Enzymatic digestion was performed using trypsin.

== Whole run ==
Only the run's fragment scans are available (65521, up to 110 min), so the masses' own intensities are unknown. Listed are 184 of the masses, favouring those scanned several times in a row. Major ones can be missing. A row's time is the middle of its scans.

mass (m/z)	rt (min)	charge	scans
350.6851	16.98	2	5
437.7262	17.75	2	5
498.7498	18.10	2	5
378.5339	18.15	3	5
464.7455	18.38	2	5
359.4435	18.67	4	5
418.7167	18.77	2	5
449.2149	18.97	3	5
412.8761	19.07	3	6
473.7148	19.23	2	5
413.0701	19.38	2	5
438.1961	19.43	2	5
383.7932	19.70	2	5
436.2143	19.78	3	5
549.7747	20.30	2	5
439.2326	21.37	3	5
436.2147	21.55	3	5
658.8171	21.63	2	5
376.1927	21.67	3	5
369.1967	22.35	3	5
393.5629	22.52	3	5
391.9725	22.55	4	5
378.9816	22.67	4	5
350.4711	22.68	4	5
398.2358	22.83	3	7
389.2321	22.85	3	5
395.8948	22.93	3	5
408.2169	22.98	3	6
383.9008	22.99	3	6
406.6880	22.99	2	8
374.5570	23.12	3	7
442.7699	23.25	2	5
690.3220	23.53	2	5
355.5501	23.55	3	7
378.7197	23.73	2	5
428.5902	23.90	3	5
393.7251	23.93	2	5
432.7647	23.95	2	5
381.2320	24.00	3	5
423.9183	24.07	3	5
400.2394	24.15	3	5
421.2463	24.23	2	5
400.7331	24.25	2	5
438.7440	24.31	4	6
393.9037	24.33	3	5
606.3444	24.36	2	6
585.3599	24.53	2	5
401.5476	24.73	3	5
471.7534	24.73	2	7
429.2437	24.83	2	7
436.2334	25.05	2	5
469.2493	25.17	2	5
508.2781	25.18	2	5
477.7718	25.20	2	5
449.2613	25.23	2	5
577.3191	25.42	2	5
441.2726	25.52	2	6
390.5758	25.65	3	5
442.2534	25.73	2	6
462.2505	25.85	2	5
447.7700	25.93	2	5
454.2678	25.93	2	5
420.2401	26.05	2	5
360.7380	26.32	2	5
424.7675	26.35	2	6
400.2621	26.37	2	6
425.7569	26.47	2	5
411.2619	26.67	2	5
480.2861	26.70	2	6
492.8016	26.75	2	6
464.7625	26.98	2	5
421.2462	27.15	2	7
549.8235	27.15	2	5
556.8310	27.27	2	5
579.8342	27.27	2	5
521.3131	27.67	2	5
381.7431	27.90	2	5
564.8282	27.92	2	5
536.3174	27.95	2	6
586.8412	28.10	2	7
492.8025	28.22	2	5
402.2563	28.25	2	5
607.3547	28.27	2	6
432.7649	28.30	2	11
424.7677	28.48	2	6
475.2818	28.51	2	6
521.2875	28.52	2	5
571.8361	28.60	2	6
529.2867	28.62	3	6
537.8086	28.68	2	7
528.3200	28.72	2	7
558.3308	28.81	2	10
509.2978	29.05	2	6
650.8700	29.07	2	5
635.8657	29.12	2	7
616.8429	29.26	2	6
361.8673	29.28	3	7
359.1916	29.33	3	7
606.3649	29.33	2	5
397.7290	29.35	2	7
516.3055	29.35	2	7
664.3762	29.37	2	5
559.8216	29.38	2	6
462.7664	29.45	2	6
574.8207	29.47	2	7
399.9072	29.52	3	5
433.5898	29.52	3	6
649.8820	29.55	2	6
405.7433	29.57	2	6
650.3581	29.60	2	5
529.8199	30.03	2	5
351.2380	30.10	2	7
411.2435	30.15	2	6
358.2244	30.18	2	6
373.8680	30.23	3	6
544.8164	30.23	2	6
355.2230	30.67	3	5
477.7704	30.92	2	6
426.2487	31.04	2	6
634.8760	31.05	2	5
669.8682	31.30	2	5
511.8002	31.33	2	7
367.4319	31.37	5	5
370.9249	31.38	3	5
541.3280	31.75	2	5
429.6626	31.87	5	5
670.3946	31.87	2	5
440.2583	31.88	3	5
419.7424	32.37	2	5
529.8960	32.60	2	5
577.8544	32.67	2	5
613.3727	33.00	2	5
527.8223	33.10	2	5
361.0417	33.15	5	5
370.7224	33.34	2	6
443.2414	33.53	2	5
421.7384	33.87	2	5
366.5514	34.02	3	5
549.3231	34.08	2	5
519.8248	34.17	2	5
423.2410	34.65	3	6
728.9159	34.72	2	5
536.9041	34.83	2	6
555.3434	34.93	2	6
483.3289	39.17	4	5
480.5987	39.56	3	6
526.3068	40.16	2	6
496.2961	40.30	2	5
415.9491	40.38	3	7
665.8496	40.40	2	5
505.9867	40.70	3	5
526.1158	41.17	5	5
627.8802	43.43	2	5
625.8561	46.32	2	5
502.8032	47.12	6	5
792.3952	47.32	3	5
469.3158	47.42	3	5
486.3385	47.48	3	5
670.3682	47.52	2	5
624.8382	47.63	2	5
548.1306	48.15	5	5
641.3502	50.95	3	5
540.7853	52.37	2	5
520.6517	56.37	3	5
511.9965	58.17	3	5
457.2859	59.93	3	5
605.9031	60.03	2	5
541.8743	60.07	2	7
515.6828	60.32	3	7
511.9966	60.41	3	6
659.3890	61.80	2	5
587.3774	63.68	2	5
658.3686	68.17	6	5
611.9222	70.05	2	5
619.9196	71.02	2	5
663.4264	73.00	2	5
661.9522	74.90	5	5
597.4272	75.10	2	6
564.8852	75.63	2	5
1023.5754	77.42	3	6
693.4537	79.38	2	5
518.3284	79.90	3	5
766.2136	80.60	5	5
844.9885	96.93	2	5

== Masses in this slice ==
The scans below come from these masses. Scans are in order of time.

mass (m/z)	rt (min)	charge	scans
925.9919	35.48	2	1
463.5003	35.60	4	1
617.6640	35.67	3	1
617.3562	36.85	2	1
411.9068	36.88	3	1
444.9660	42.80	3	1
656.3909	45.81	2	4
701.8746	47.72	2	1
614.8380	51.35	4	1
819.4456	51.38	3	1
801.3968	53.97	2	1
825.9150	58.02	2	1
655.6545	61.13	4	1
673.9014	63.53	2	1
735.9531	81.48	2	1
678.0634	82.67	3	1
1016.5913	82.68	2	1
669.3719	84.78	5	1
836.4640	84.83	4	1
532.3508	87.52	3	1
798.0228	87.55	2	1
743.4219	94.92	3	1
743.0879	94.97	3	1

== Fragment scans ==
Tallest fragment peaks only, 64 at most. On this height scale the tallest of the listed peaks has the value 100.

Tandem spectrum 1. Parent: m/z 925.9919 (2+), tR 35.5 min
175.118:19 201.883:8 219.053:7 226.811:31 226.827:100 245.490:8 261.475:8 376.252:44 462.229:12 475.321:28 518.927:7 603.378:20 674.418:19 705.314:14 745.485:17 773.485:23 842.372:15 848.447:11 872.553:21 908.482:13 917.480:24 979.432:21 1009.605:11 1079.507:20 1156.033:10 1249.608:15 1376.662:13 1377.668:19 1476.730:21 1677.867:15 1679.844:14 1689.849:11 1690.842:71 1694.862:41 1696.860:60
Explained peaks: y1 at 175.118, b1 at 376.252, y4 at 462.229, b2 at 475.321, b3 at 603.378, b4 at 674.418, y6 at 705.314, a5 at 745.485, b5 at 773.485, y7 at 842.372, b6 at 872.553, p-17^2 at 917.480, y8 at 979.432, b7 at 1009.605, y12 at 1376.662, y12+i at 1377.668
Leading candidate: [TMTpro]-AVQAVVHHNETADR (confidence 0.99)

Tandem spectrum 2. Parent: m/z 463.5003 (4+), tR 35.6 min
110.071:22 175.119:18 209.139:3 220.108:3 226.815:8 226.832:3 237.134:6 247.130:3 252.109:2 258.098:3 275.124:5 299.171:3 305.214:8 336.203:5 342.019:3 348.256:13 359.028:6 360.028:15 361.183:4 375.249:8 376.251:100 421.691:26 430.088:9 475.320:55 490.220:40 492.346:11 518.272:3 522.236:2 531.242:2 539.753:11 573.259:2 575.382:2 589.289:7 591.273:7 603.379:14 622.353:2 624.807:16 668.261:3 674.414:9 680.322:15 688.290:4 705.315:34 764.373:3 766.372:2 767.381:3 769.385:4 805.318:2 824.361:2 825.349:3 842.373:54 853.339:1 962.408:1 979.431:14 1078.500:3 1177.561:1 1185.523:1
Same neutral mass as scan 1, in a different charge state and at about the same time. Recurring here: that scan's b1, b2, b3, b4, y1, y6, y7 and y8.
Explained peaks: Imm-H at 110.071, y1 at 175.119, int. VH-28 at 209.139, int. VH at 237.134, int. HH-28 at 247.130, int. HN at 252.109, int. HH at 275.124, int. VQA at 299.171, tag ion at 305.214, int. VVH at 336.203, a1 at 348.256, y3 at 361.183, b1 at 376.251, y7^2 at 421.691, b2 at 475.320, y8^2 at 490.220, y9-17^2 at 531.242, y9^2 at 539.753, y5-18 at 573.259, a3 at 575.382, y10^2 at 589.289, y5 at 591.273, b3 at 603.379, y11^2 at 624.807, b4 at 674.414, y12-17^2 at 680.322, y6-17 at 688.290, y6 at 705.315, y7-18 at 824.361, y7-17 at 825.349, y7 at 842.373, y8-17 at 962.408, y8 at 979.431, y9 at 1078.500, y10 at 1177.561
Leading candidate: [TMTpro]-AVQAVVHHNETADR (confidence 0.99)

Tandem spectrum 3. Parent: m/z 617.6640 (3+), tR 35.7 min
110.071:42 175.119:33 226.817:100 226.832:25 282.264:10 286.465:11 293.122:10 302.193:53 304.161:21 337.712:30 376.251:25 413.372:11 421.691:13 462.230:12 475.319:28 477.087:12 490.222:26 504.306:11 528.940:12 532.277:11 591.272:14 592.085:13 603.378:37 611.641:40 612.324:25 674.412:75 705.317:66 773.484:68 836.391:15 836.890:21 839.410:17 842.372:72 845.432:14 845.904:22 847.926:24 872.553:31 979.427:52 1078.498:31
The same neutral mass as scan 1, in a different charge state and at about the same time. Shared peaks include that scan's b4, b5, b6, y1, y4, y6, y7 and y8.
Explained peaks: Imm-H at 110.071, y1 at 175.119, b1 at 376.251, y7^2 at 421.691, y4 at 462.230, b2 at 475.319, y8^2 at 490.222, y5 at 591.272, b3 at 603.378, b4 at 674.412, y6 at 705.317, b5 at 773.484, y7 at 842.372, b6 at 872.553, y8 at 979.427, y9 at 1078.498
Leading candidate: [TMTpro]-AVQAVVHHNETADR (confidence 0.99)

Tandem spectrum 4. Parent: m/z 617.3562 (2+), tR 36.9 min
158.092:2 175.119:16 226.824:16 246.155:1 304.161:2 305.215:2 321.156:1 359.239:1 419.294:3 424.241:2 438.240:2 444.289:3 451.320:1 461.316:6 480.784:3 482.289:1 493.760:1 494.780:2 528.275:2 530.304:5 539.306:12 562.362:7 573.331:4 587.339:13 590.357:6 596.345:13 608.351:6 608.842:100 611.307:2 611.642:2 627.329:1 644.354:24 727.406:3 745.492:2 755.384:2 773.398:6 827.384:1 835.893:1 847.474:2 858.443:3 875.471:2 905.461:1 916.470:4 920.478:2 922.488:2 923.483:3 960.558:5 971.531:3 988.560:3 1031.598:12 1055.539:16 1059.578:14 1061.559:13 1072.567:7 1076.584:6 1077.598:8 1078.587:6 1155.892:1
Explained peaks: y1-17 at 158.092, y1 at 175.119, y2 at 246.155, tag ion at 305.215, y3 at 359.239, b5^2 at 438.240, b1 at 461.316, b6^2 at 494.780, b7^2 at 530.304, a2 at 562.362, b2-17 at 573.331, b2 at 590.357, p-18^2 at 608.351, p-17^2 at 608.842, y6-17 at 627.329, y6 at 644.354, b4-17 at 727.406, y7-18 at 755.384, y7 at 773.398, a5 at 847.474, b5-17 at 858.443, b5 at 875.471, a6 at 960.558, b6-17 at 971.531, b6 at 988.560, a7 at 1031.598, b7 at 1059.578
Leading candidate: [TMTpro]-REPGMLAR (confidence 0.95)

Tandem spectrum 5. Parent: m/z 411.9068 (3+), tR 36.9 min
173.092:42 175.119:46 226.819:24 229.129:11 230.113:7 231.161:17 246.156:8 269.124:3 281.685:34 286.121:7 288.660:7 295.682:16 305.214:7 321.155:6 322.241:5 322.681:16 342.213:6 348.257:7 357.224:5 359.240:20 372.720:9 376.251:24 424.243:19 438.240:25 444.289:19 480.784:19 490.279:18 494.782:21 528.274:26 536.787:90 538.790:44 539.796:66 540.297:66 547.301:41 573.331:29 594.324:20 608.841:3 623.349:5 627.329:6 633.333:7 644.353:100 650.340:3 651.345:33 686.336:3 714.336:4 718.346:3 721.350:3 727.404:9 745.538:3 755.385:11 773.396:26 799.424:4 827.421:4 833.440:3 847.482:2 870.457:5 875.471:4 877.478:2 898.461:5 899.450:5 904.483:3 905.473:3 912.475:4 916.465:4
The same neutral mass as scan 4, at another charge and at about the same time. The peaks in common include scan 4's b5, b5^2, b6^2, y1, y2, y3, y6 and y7.
Explained peaks: y1 at 175.119, y2-17 at 229.129, b1^2 at 231.161, y2 at 246.156, int. PGM at 286.121, b2^2 at 295.682, tag ion at 305.214, y6^2 at 322.681, y3-17 at 342.213, y3 at 359.240, b4^2 at 372.720, b5^2 at 438.240, y4 at 490.279, b6^2 at 494.782, y5 at 547.301, b2-17 at 573.331, y6-17 at 627.329, y6 at 644.353, b4-17 at 727.404, y7-18 at 755.385, y7 at 773.396, a5 at 847.482, b5 at 875.471
Leading candidate: [TMTpro]-REPGMLAR (confidence 0.99)

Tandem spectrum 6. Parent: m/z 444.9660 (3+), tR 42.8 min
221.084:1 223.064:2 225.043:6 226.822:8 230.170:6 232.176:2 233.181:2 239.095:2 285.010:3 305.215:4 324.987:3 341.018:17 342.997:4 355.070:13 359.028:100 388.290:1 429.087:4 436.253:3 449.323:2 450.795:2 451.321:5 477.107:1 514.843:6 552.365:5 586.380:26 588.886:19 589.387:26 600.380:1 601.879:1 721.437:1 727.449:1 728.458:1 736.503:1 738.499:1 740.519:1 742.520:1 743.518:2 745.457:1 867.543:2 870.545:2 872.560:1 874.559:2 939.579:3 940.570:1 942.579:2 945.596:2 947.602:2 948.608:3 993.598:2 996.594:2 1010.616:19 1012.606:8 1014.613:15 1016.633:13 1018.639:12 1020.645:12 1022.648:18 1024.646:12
Explained peaks: no assignments
Leading candidate: unknown

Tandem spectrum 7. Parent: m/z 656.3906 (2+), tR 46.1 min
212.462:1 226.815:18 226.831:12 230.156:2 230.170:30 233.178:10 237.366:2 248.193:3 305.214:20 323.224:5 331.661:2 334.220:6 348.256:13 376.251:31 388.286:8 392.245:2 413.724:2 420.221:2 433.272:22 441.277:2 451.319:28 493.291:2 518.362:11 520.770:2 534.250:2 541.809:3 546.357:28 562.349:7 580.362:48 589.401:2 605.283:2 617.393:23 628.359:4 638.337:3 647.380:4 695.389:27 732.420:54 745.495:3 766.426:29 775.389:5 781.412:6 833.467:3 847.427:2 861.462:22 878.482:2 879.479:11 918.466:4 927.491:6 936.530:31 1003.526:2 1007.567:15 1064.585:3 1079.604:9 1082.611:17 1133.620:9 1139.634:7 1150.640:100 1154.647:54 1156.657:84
Explained peaks: tag ion at 305.214, a1 at 348.256, b1 at 376.251, b2 at 433.272, y1 at 451.319, a3 at 518.362, b3 at 546.357, y2-18 at 562.349, y2 at 580.362, a4 at 589.401, b4 at 617.393, p-18^2 at 647.380, y3 at 695.389, b5 at 732.420, y4 at 766.426, a6 at 833.467, b6 at 861.462, y6 at 936.530
Leading candidate: [TMTpro]-AGLADEK[TMTpro] (confidence 0.99)

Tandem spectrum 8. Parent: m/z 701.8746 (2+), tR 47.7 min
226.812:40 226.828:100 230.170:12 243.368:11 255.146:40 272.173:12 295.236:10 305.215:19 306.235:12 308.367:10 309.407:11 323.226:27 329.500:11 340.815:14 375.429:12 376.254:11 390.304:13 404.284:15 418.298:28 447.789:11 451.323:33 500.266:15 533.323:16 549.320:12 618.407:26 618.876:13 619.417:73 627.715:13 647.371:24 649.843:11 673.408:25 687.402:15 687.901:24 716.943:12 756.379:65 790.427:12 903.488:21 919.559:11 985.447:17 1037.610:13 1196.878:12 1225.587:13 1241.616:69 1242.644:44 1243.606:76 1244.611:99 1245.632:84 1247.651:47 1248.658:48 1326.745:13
Explained peaks: y2-17 at 255.146, y2 at 272.173, tag ion at 305.215, a1 at 390.304, b1 at 418.298, y4 at 500.266, b3 at 647.371, y7 at 756.379, b6 at 903.488, y9 at 985.447
Leading candidate: [TMTpro]-INDANAPMPR (confidence 0.90)

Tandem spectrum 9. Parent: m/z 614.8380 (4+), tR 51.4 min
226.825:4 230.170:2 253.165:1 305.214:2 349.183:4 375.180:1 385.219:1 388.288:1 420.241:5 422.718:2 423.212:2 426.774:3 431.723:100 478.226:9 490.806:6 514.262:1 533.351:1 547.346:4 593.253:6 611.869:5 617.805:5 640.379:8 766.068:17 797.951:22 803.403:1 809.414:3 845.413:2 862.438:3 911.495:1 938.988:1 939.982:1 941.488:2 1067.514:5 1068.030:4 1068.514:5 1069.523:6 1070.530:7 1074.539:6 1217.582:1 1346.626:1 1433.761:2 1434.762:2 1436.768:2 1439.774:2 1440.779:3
Explained peaks: tag ion at 305.214, y3 at 349.183, y6^2 at 375.180, int. DIR at 385.219, b1 at 420.241, y7-18^2 at 422.718, y7-17^2 at 423.212, b2^2 at 426.774, y7^2 at 431.723, y4 at 478.226, b3^2 at 490.806, int. IRDE at 514.262, b4^2 at 547.346, y5 at 593.253, b5^2 at 611.869, y11^2 at 617.805, b6^2 at 640.379, b9^2 at 797.951, y7-17 at 845.413, y7 at 862.438, y11-17 at 1217.582, y12-17 at 1346.626
Leading candidate: [TMTpro]-DK[TMTpro]QIEGISDIRDESSR (confidence 0.99)

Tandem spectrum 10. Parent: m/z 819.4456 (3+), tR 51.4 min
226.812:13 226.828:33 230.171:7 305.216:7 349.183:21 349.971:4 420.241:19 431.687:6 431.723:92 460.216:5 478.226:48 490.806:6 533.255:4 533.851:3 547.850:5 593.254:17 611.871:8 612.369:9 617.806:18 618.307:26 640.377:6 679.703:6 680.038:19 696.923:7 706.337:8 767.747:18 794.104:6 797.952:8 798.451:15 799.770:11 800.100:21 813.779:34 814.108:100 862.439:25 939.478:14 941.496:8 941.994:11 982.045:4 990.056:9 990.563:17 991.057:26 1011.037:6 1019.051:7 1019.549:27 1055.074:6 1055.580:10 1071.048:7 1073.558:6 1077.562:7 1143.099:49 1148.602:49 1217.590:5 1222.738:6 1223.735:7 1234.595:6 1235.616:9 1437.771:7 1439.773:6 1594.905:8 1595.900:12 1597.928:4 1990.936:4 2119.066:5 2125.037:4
The same neutral mass as scan 9, at another charge and at about the same time. Recurring here: scan 9's b6^2, b9^2, y3, y4, y5, y7, y7^2 and y11^2.
Explained peaks: tag ion at 305.216, y3 at 349.183, b1 at 420.241, y7^2 at 431.723, y4-18 at 460.216, y4 at 478.226, b3^2 at 490.806, y5 at 593.254, b5^2 at 611.871, b5^2+i at 612.369, y11^2 at 617.806, y11^2+i at 618.307, b6^2 at 640.377, y15^3 at 679.703, b7^2 at 696.923, b9^2 at 797.952, b9^2+i at 798.451, p-17^3 at 813.779, y7 at 862.439, b12^2 at 990.056, b12^2+i at 990.563, b12^2+2i at 991.057, y15^2 at 1019.051, y11-17 at 1217.590, b5 at 1222.738, b5+i at 1223.735, y11 at 1234.595, b9 at 1594.905, b9+i at 1595.900
Leading candidate: [TMTpro]-DK[TMTpro]QIEGISDIRDESSR (confidence 0.98)

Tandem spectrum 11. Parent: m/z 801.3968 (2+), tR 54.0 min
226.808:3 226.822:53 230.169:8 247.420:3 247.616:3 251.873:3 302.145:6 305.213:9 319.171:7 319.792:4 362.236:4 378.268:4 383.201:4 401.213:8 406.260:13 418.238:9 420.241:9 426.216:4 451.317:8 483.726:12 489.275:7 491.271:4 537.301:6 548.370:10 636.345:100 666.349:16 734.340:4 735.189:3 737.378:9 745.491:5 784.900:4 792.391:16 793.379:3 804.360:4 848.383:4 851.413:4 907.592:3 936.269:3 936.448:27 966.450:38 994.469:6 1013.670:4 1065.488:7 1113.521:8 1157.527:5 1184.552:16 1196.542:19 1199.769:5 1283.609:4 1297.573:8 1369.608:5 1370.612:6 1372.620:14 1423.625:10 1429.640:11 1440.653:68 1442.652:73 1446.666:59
Explained peaks: y3-17 at 302.145, tag ion at 305.213, y3 at 319.171, a1 at 378.268, y4-17 at 401.213, b1 at 406.260, y4 at 418.238, y5 at 489.275, b2 at 537.301, y6 at 636.345, b3 at 666.349, y7-17 at 734.340, b4 at 737.378, p-18^2 at 792.391, y8-17 at 848.383, b5 at 851.413, y9 at 936.448, b6 at 966.450, y10 at 1065.488, b7 at 1113.521, b8 at 1184.552, y11 at 1196.542, b9 at 1283.609
Leading candidate: [TMTpro]-TMEANDFAVGSR (confidence 0.99)

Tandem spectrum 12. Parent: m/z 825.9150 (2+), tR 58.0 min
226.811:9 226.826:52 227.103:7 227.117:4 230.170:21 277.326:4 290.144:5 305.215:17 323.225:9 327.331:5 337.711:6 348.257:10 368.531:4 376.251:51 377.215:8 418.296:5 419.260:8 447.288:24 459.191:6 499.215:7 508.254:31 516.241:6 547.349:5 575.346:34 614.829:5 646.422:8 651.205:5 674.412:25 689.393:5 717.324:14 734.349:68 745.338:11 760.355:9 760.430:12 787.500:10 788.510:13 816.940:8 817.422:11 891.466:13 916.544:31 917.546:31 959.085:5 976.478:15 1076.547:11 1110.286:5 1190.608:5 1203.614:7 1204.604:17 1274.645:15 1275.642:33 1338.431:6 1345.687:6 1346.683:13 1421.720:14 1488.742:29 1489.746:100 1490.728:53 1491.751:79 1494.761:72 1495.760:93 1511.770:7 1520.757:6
Explained peaks: y2 at 290.144, tag ion at 305.215, b1 at 419.260, y4-17 at 499.215, y4 at 516.241, b4 at 689.393, y6 at 760.355, b5 at 760.430, b6 at 891.466
Leading candidate: [TMTpro]-NVNGAMPFPEDR (confidence 0.90)
Further peaks fit a co-eluting peptide: [TMTpro]-AAQVLEPEMTTR/2 at m/z 825.44, with y3 at 377.215, b2 at 447.288, y4 at 508.254, b3 at 575.346, b4 at 674.412, y6 at 734.349, b5 at 787.500, b6 at 916.544, y8 at 976.478, y11 at 1274.645

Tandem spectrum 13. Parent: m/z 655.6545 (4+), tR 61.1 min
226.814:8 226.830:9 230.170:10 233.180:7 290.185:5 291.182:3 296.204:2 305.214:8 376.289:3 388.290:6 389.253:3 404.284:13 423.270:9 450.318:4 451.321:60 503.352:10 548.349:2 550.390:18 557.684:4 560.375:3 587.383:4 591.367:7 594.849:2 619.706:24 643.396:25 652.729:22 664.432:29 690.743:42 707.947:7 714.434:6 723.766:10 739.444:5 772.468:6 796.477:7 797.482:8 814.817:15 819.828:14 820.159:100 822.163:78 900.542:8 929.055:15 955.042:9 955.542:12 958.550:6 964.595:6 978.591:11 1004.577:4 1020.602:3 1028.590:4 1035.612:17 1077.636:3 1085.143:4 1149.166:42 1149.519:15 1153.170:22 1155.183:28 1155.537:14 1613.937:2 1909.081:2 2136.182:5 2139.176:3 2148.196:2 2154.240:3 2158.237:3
Explained peaks: tag ion at 305.214, a1 at 376.289, b1 at 404.284, b4^2 at 423.270, y1 at 451.321, b2 at 503.352, y2 at 550.390, b10^3 at 557.684, int. PGK[TMTpro] at 587.383, y9^2 at 594.849, b12^3 at 619.706, b13^3 at 652.729, y3 at 664.432, b14^3 at 690.743, b7-17^2 at 707.947, b15^3 at 723.766, y15^3 at 739.444, b11^2 at 900.542, b12^2 at 929.055, b13^2 at 978.591, y7 at 1020.602, b14^2 at 1035.612, b15^2 at 1085.143
Leading candidate: [TMTpro]-VVWRPGK[TMTpro]PAAEGVNVK[TMTpro] (confidence 0.99)

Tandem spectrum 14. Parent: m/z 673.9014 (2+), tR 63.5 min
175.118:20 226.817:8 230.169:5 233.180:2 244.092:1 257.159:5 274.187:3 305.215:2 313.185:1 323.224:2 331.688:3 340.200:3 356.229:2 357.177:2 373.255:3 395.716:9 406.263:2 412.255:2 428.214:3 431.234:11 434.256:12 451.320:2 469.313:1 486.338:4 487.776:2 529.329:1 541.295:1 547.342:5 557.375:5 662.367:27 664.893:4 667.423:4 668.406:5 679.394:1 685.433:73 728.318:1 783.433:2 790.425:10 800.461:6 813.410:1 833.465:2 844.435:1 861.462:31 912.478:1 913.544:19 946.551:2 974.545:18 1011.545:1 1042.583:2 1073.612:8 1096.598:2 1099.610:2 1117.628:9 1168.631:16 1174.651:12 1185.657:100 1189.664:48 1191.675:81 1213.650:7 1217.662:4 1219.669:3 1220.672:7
Explained peaks: y1 at 175.118, int. DQ at 244.092, y2-17 at 257.159, y2 at 274.187, tag ion at 305.215, int. QAL at 313.185, y3-17 at 356.229, int. LDQ at 357.177, y3 at 373.255, a1 at 406.263, int. QALV at 412.255, int. LDQA at 428.214, b1 at 434.256, y4-17 at 469.313, y4 at 486.338, b2-18 at 529.329, b2 at 547.342, y5 at 557.375, b3 at 662.367, p-18^2 at 664.893, y6-17 at 668.406, y6 at 685.433, y7-17 at 783.433, b4 at 790.425, y7 at 800.461, a5 at 833.465, b5-17 at 844.435, b5 at 861.462, y8 at 913.544, a6 at 946.551, b6 at 974.545, b7 at 1073.612
Leading candidate: [TMTpro]-ELDQALVVR (confidence 0.99)

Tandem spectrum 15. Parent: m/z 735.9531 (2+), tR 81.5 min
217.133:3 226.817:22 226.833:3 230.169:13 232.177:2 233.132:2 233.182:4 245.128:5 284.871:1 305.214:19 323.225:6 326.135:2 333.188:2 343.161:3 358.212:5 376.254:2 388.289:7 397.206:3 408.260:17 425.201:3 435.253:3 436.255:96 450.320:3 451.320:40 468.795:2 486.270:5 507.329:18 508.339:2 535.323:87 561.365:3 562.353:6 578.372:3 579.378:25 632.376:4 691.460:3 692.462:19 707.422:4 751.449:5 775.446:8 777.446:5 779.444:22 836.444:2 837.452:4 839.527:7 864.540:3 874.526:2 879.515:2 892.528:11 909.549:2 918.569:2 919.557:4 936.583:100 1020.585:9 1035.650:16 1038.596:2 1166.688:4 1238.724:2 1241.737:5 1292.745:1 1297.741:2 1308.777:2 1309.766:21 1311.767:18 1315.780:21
Explained peaks: int. PF-28 at 217.133, int. PF at 245.128, tag ion at 305.214, int. PFL at 358.212, a1 at 408.260, b1 at 436.255, y1 at 451.320, y5^2 at 468.795, int. PFLQ at 486.270, a2 at 507.329, b2 at 535.323, y2-18 at 561.365, y2-17 at 562.353, y2 at 579.378, b3 at 632.376, y3 at 692.462, a4 at 751.449, b4 at 779.444, y4 at 839.527, b5 at 892.528, y5-17 at 919.557, y5 at 936.583, b6 at 1020.585, y6 at 1035.650
Leading candidate: [TMTpro]-MVPFLQK[TMTpro] (confidence 0.99)

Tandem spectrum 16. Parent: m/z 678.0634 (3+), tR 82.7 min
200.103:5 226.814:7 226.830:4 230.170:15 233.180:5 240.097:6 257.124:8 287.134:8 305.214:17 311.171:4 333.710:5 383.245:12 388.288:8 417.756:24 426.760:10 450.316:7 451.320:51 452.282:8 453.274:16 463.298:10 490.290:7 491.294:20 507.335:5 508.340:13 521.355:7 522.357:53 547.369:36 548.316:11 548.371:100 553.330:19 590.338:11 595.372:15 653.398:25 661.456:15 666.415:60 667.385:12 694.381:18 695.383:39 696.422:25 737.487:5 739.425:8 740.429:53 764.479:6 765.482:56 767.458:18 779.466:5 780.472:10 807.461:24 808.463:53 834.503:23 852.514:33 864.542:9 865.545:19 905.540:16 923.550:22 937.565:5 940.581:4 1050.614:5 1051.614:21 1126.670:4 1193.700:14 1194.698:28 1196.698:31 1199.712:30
Explained peaks: int. SAQ at 287.134, tag ion at 305.214, y1 at 451.320, b1 at 452.282, y6^2 at 491.294, y2 at 522.357, b2 at 553.330, y3 at 653.398, b3 at 666.415, a4 at 737.487, y4 at 740.429, b4 at 765.482, b5-18 at 834.503, b5 at 852.514, b6-18 at 905.540, b6 at 923.550, b7 at 1051.614
Leading candidate: [TMTpro]-FTLVSAQQLSMAK[TMTpro] (confidence 0.85); [TMTpro]-FTLVSAQQLAM[Oxidation]AK[TMTpro] (confidence 0.15)
The evidence is split between these peptides.

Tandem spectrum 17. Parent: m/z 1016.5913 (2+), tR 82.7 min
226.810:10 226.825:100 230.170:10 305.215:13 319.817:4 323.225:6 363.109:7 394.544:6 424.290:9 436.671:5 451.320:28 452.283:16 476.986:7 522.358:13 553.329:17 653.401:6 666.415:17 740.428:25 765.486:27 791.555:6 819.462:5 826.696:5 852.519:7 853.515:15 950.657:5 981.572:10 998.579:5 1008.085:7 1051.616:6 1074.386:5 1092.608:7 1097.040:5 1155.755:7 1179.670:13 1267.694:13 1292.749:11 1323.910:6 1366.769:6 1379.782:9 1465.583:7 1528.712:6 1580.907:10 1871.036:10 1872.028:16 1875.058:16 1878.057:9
The same neutral mass as scan 16, in a different charge state and at about the same time. The peaks in common include scan 16's b3, b4, b5, b7, y1, y2, y3 and y4.
Explained peaks: tag ion at 305.215, a1 at 424.290, y1 at 451.320, b1 at 452.283, y2 at 522.358, b2 at 553.329, y3 at 653.401, b3 at 666.415, y4 at 740.428, b4 at 765.486, b5 at 852.519, y5 at 853.515, y6 at 981.572, p-17^2 at 1008.085, b7 at 1051.616, y7-17 at 1092.608, b8 at 1179.670, y9 at 1267.694, b9 at 1292.749, y10 at 1366.769, b10 at 1379.782, y12 at 1580.907
Leading candidate: [TMTpro]-FTLVSAQQLSMAK[TMTpro] (confidence 0.99)

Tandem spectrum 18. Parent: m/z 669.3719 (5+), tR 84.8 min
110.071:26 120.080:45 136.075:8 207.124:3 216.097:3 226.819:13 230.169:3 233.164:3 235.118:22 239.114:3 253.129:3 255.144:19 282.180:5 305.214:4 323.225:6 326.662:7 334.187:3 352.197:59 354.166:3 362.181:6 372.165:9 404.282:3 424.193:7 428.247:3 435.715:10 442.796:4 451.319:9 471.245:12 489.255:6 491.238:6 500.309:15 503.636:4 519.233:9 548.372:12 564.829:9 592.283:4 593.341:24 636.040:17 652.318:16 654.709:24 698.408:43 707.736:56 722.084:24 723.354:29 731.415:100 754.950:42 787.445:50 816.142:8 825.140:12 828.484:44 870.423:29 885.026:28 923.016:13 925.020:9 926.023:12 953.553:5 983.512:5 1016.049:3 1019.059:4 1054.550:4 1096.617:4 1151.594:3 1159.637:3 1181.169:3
Explained peaks: Imm-H at 110.071, Imm-F at 120.080, Imm-Y at 136.075, int. HP-28 at 207.124, int. TGG at 216.097, int. HP at 235.118, int. HT at 239.114, y2 at 255.144, int. PAL at 282.180, tag ion at 305.214, y5^2 at 326.662, y3-18 at 334.187, y3 at 352.197, y6^2 at 362.181, int. AYH at 372.165, y7^2 at 435.715, b2^2 at 442.796, y4-18 at 471.245, y4 at 489.255, b3^2 at 500.309, int. FAYH at 519.233, b4^2 at 564.829, b5^2 at 593.341, b11^3 at 636.040, y5 at 652.318, b7^2 at 698.408, b14^3 at 707.736, y6 at 723.354, b15^3 at 731.415, b8^2 at 754.950, b17^3 at 787.445, b18^3 at 825.140, b9^2 at 828.484, y7 at 870.423, b10^2 at 885.026, b11^2 at 953.553, y8 at 983.512, y9 at 1054.550, b15^2 at 1096.617, y10 at 1151.594
Leading candidate: [TMTpro]-FK[TMTpro]DEGPILFIHTGGAPALFAYHPHV (confidence 0.99)

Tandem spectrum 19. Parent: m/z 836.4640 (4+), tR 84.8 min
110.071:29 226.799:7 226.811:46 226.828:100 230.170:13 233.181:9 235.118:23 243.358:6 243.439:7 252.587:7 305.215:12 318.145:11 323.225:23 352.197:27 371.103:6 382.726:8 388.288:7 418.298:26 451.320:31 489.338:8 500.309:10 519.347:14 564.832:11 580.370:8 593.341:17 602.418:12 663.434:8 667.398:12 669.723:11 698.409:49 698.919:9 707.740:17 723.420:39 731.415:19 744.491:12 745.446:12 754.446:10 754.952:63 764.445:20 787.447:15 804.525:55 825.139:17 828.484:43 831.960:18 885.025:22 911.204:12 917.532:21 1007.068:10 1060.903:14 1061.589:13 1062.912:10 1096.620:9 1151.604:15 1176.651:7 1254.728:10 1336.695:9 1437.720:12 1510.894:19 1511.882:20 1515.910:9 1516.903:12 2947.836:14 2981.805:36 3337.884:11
The same neutral mass as scan 18, at another charge and at about the same time. The peaks in common include scan 18's b10^2, b14^3, b15^2, b15^3, b17^3, b18^3, y3 and y10.
Explained peaks: Imm-H at 110.071, tag ion at 305.215, y3 at 352.197, b3^2 at 500.309, b4^2 at 564.832, b5^2 at 593.341, b12^3 at 669.723, b7^2 at 698.409, b14^3 at 707.740, b15^3 at 731.415, b8^2 at 754.952, b17^3 at 787.447, b18^3 at 825.139, b9^2 at 828.484, p-18^4 at 831.960, b10^2 at 885.025, b15^2 at 1096.620, y10 at 1151.604, y14 at 1437.720
Leading candidate: [TMTpro]-FK[TMTpro]DEGPILFIHTGGAPALFAYHPHV (confidence 0.99)

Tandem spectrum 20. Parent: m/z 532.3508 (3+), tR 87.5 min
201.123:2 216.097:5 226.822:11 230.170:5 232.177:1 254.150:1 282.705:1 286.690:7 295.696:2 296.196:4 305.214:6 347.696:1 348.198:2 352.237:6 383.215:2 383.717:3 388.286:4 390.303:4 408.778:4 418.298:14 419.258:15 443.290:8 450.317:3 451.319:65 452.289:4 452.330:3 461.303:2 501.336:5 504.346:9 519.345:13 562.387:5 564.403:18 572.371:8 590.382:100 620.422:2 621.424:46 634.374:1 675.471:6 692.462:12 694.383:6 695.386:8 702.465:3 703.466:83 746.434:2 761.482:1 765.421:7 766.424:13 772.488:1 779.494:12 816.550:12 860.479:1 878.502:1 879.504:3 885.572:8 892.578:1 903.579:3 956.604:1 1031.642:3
Explained peaks: int. LS at 201.123, int. SAG at 216.097, y2^2 at 282.705, tag ion at 305.214, a1 at 390.303, b1 at 418.298, y1 at 451.319, b2-18 at 501.336, b2 at 519.345, a3 at 562.387, y2 at 564.403, b3-18 at 572.371, b3 at 590.382, y3 at 621.424, a4 at 675.471, y4 at 692.462, b4 at 703.466, y5-18 at 761.482, y5 at 779.494, b5 at 816.550, b6-18 at 885.572, y6 at 892.578, b6 at 903.579, b7-18 at 956.604, b8 at 1031.642
Leading candidate: [TMTpro]-LTAILSAGLK[TMTpro] (confidence 0.99)

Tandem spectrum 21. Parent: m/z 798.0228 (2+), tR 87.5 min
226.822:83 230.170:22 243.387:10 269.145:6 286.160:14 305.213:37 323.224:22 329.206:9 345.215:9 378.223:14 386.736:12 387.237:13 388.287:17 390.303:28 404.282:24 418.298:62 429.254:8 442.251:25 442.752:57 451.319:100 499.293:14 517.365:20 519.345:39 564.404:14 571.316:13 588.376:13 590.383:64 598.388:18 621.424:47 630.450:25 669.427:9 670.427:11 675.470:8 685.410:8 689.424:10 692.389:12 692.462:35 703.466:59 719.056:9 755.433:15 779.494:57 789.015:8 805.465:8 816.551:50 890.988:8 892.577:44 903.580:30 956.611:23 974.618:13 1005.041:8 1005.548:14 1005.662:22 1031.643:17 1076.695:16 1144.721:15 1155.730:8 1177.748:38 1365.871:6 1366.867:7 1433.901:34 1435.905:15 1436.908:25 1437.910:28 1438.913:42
Same neutral mass as scan 20, at another charge and at about the same time. Shared peaks include scan 20's b6, b8, y1, y2, y3, y4, y5 and y6.
Explained peaks: tag ion at 305.213, a1 at 390.303, b1 at 418.298, y1 at 451.319, b2 at 519.345, y2 at 564.404, b3 at 590.383, y3 at 621.424, a4 at 675.470, y4 at 692.462, b4 at 703.466, y5 at 779.494, p-18^2 at 789.015, b5 at 816.551, y6 at 892.577, b6 at 903.580, b7-18 at 956.611, b7 at 974.618, y7 at 1005.662, b8 at 1031.643, y8 at 1076.695, b9 at 1144.721, y9 at 1177.748
Leading candidate: [TMTpro]-LTAILSAGLK[TMTpro] (confidence 0.99)

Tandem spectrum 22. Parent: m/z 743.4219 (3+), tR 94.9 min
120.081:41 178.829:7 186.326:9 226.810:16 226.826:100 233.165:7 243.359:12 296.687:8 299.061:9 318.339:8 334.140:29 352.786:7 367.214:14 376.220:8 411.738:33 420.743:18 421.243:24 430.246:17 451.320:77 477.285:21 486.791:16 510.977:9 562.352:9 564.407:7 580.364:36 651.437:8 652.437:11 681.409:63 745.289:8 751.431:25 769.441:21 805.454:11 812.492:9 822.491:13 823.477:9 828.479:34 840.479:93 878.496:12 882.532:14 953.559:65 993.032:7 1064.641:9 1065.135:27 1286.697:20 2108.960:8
Explained peaks: Imm-F at 120.081, int. FAD at 334.140, y1 at 451.320, y2-18 at 562.352, y2 at 580.364, y3 at 681.409, b4-18 at 751.431, b4 at 769.441, y4 at 828.479, b5 at 840.479, b6 at 953.559, b9 at 1286.697
Leading candidate: [TMTpro]-YLSTALFADLFTEK[TMTpro] as its M+1 isotope (confidence 0.99)

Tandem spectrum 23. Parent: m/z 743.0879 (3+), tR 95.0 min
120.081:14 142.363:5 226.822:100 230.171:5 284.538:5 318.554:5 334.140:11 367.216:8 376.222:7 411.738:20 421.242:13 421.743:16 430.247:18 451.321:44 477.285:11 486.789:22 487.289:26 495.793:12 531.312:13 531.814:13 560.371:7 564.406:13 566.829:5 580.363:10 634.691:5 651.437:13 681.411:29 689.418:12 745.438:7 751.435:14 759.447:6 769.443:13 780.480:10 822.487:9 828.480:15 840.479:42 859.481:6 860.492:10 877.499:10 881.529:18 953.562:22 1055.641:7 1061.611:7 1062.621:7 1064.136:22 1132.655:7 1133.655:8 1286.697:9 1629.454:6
Explained peaks: Imm-F at 120.081, int. FAD at 334.140, y1 at 451.321, y2 at 580.363, y3 at 681.411, b4-18 at 751.435, b4 at 769.443, y4 at 828.480, b5 at 840.479, b6 at 953.562, b9 at 1286.697
Leading candidate: [TMTpro]-YLSTALFADLFTEK[TMTpro] (confidence 0.99)

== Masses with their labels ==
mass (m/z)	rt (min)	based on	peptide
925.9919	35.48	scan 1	[TMTpro]-AVQAVVHHNETADR
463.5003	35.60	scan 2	[TMTpro]-AVQAVVHHNETADR
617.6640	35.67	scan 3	[TMTpro]-AVQAVVHHNETADR
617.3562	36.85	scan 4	[TMTpro]-REPGMLAR
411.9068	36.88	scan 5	[TMTpro]-REPGMLAR
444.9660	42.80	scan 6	unlabelled
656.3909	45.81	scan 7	[TMTpro]-AGLADEK[TMTpro]
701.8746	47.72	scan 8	[TMTpro]-INDANAPMPR
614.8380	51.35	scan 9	[TMTpro]-DK[TMTpro]QIEGISDIRDESSR
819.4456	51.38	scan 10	[TMTpro]-DK[TMTpro]QIEGISDIRDESSR
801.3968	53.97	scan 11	[TMTpro]-TMEANDFAVGSR
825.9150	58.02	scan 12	[TMTpro]-NVNGAMPFPEDR
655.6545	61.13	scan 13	[TMTpro]-VVWRPGK[TMTpro]PAAEGVNVK[TMTpro]
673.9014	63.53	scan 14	[TMTpro]-ELDQALVVR
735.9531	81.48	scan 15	[TMTpro]-MVPFLQK[TMTpro]
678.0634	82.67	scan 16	[TMTpro]-FTLVSAQQLSMAK[TMTpro]
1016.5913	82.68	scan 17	[TMTpro]-FTLVSAQQLSMAK[TMTpro]
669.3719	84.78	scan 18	[TMTpro]-FK[TMTpro]DEGPILFIHTGGAPALFAYHPHV
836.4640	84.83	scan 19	[TMTpro]-FK[TMTpro]DEGPILFIHTGGAPALFAYHPHV
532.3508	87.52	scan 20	[TMTpro]-LTAILSAGLK[TMTpro]
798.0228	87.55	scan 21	[TMTpro]-LTAILSAGLK[TMTpro]
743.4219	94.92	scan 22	[TMTpro]-YLSTALFADLFTEK[TMTpro] as its M+1 isotope
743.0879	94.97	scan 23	[TMTpro]-YLSTALFADLFTEK[TMTpro]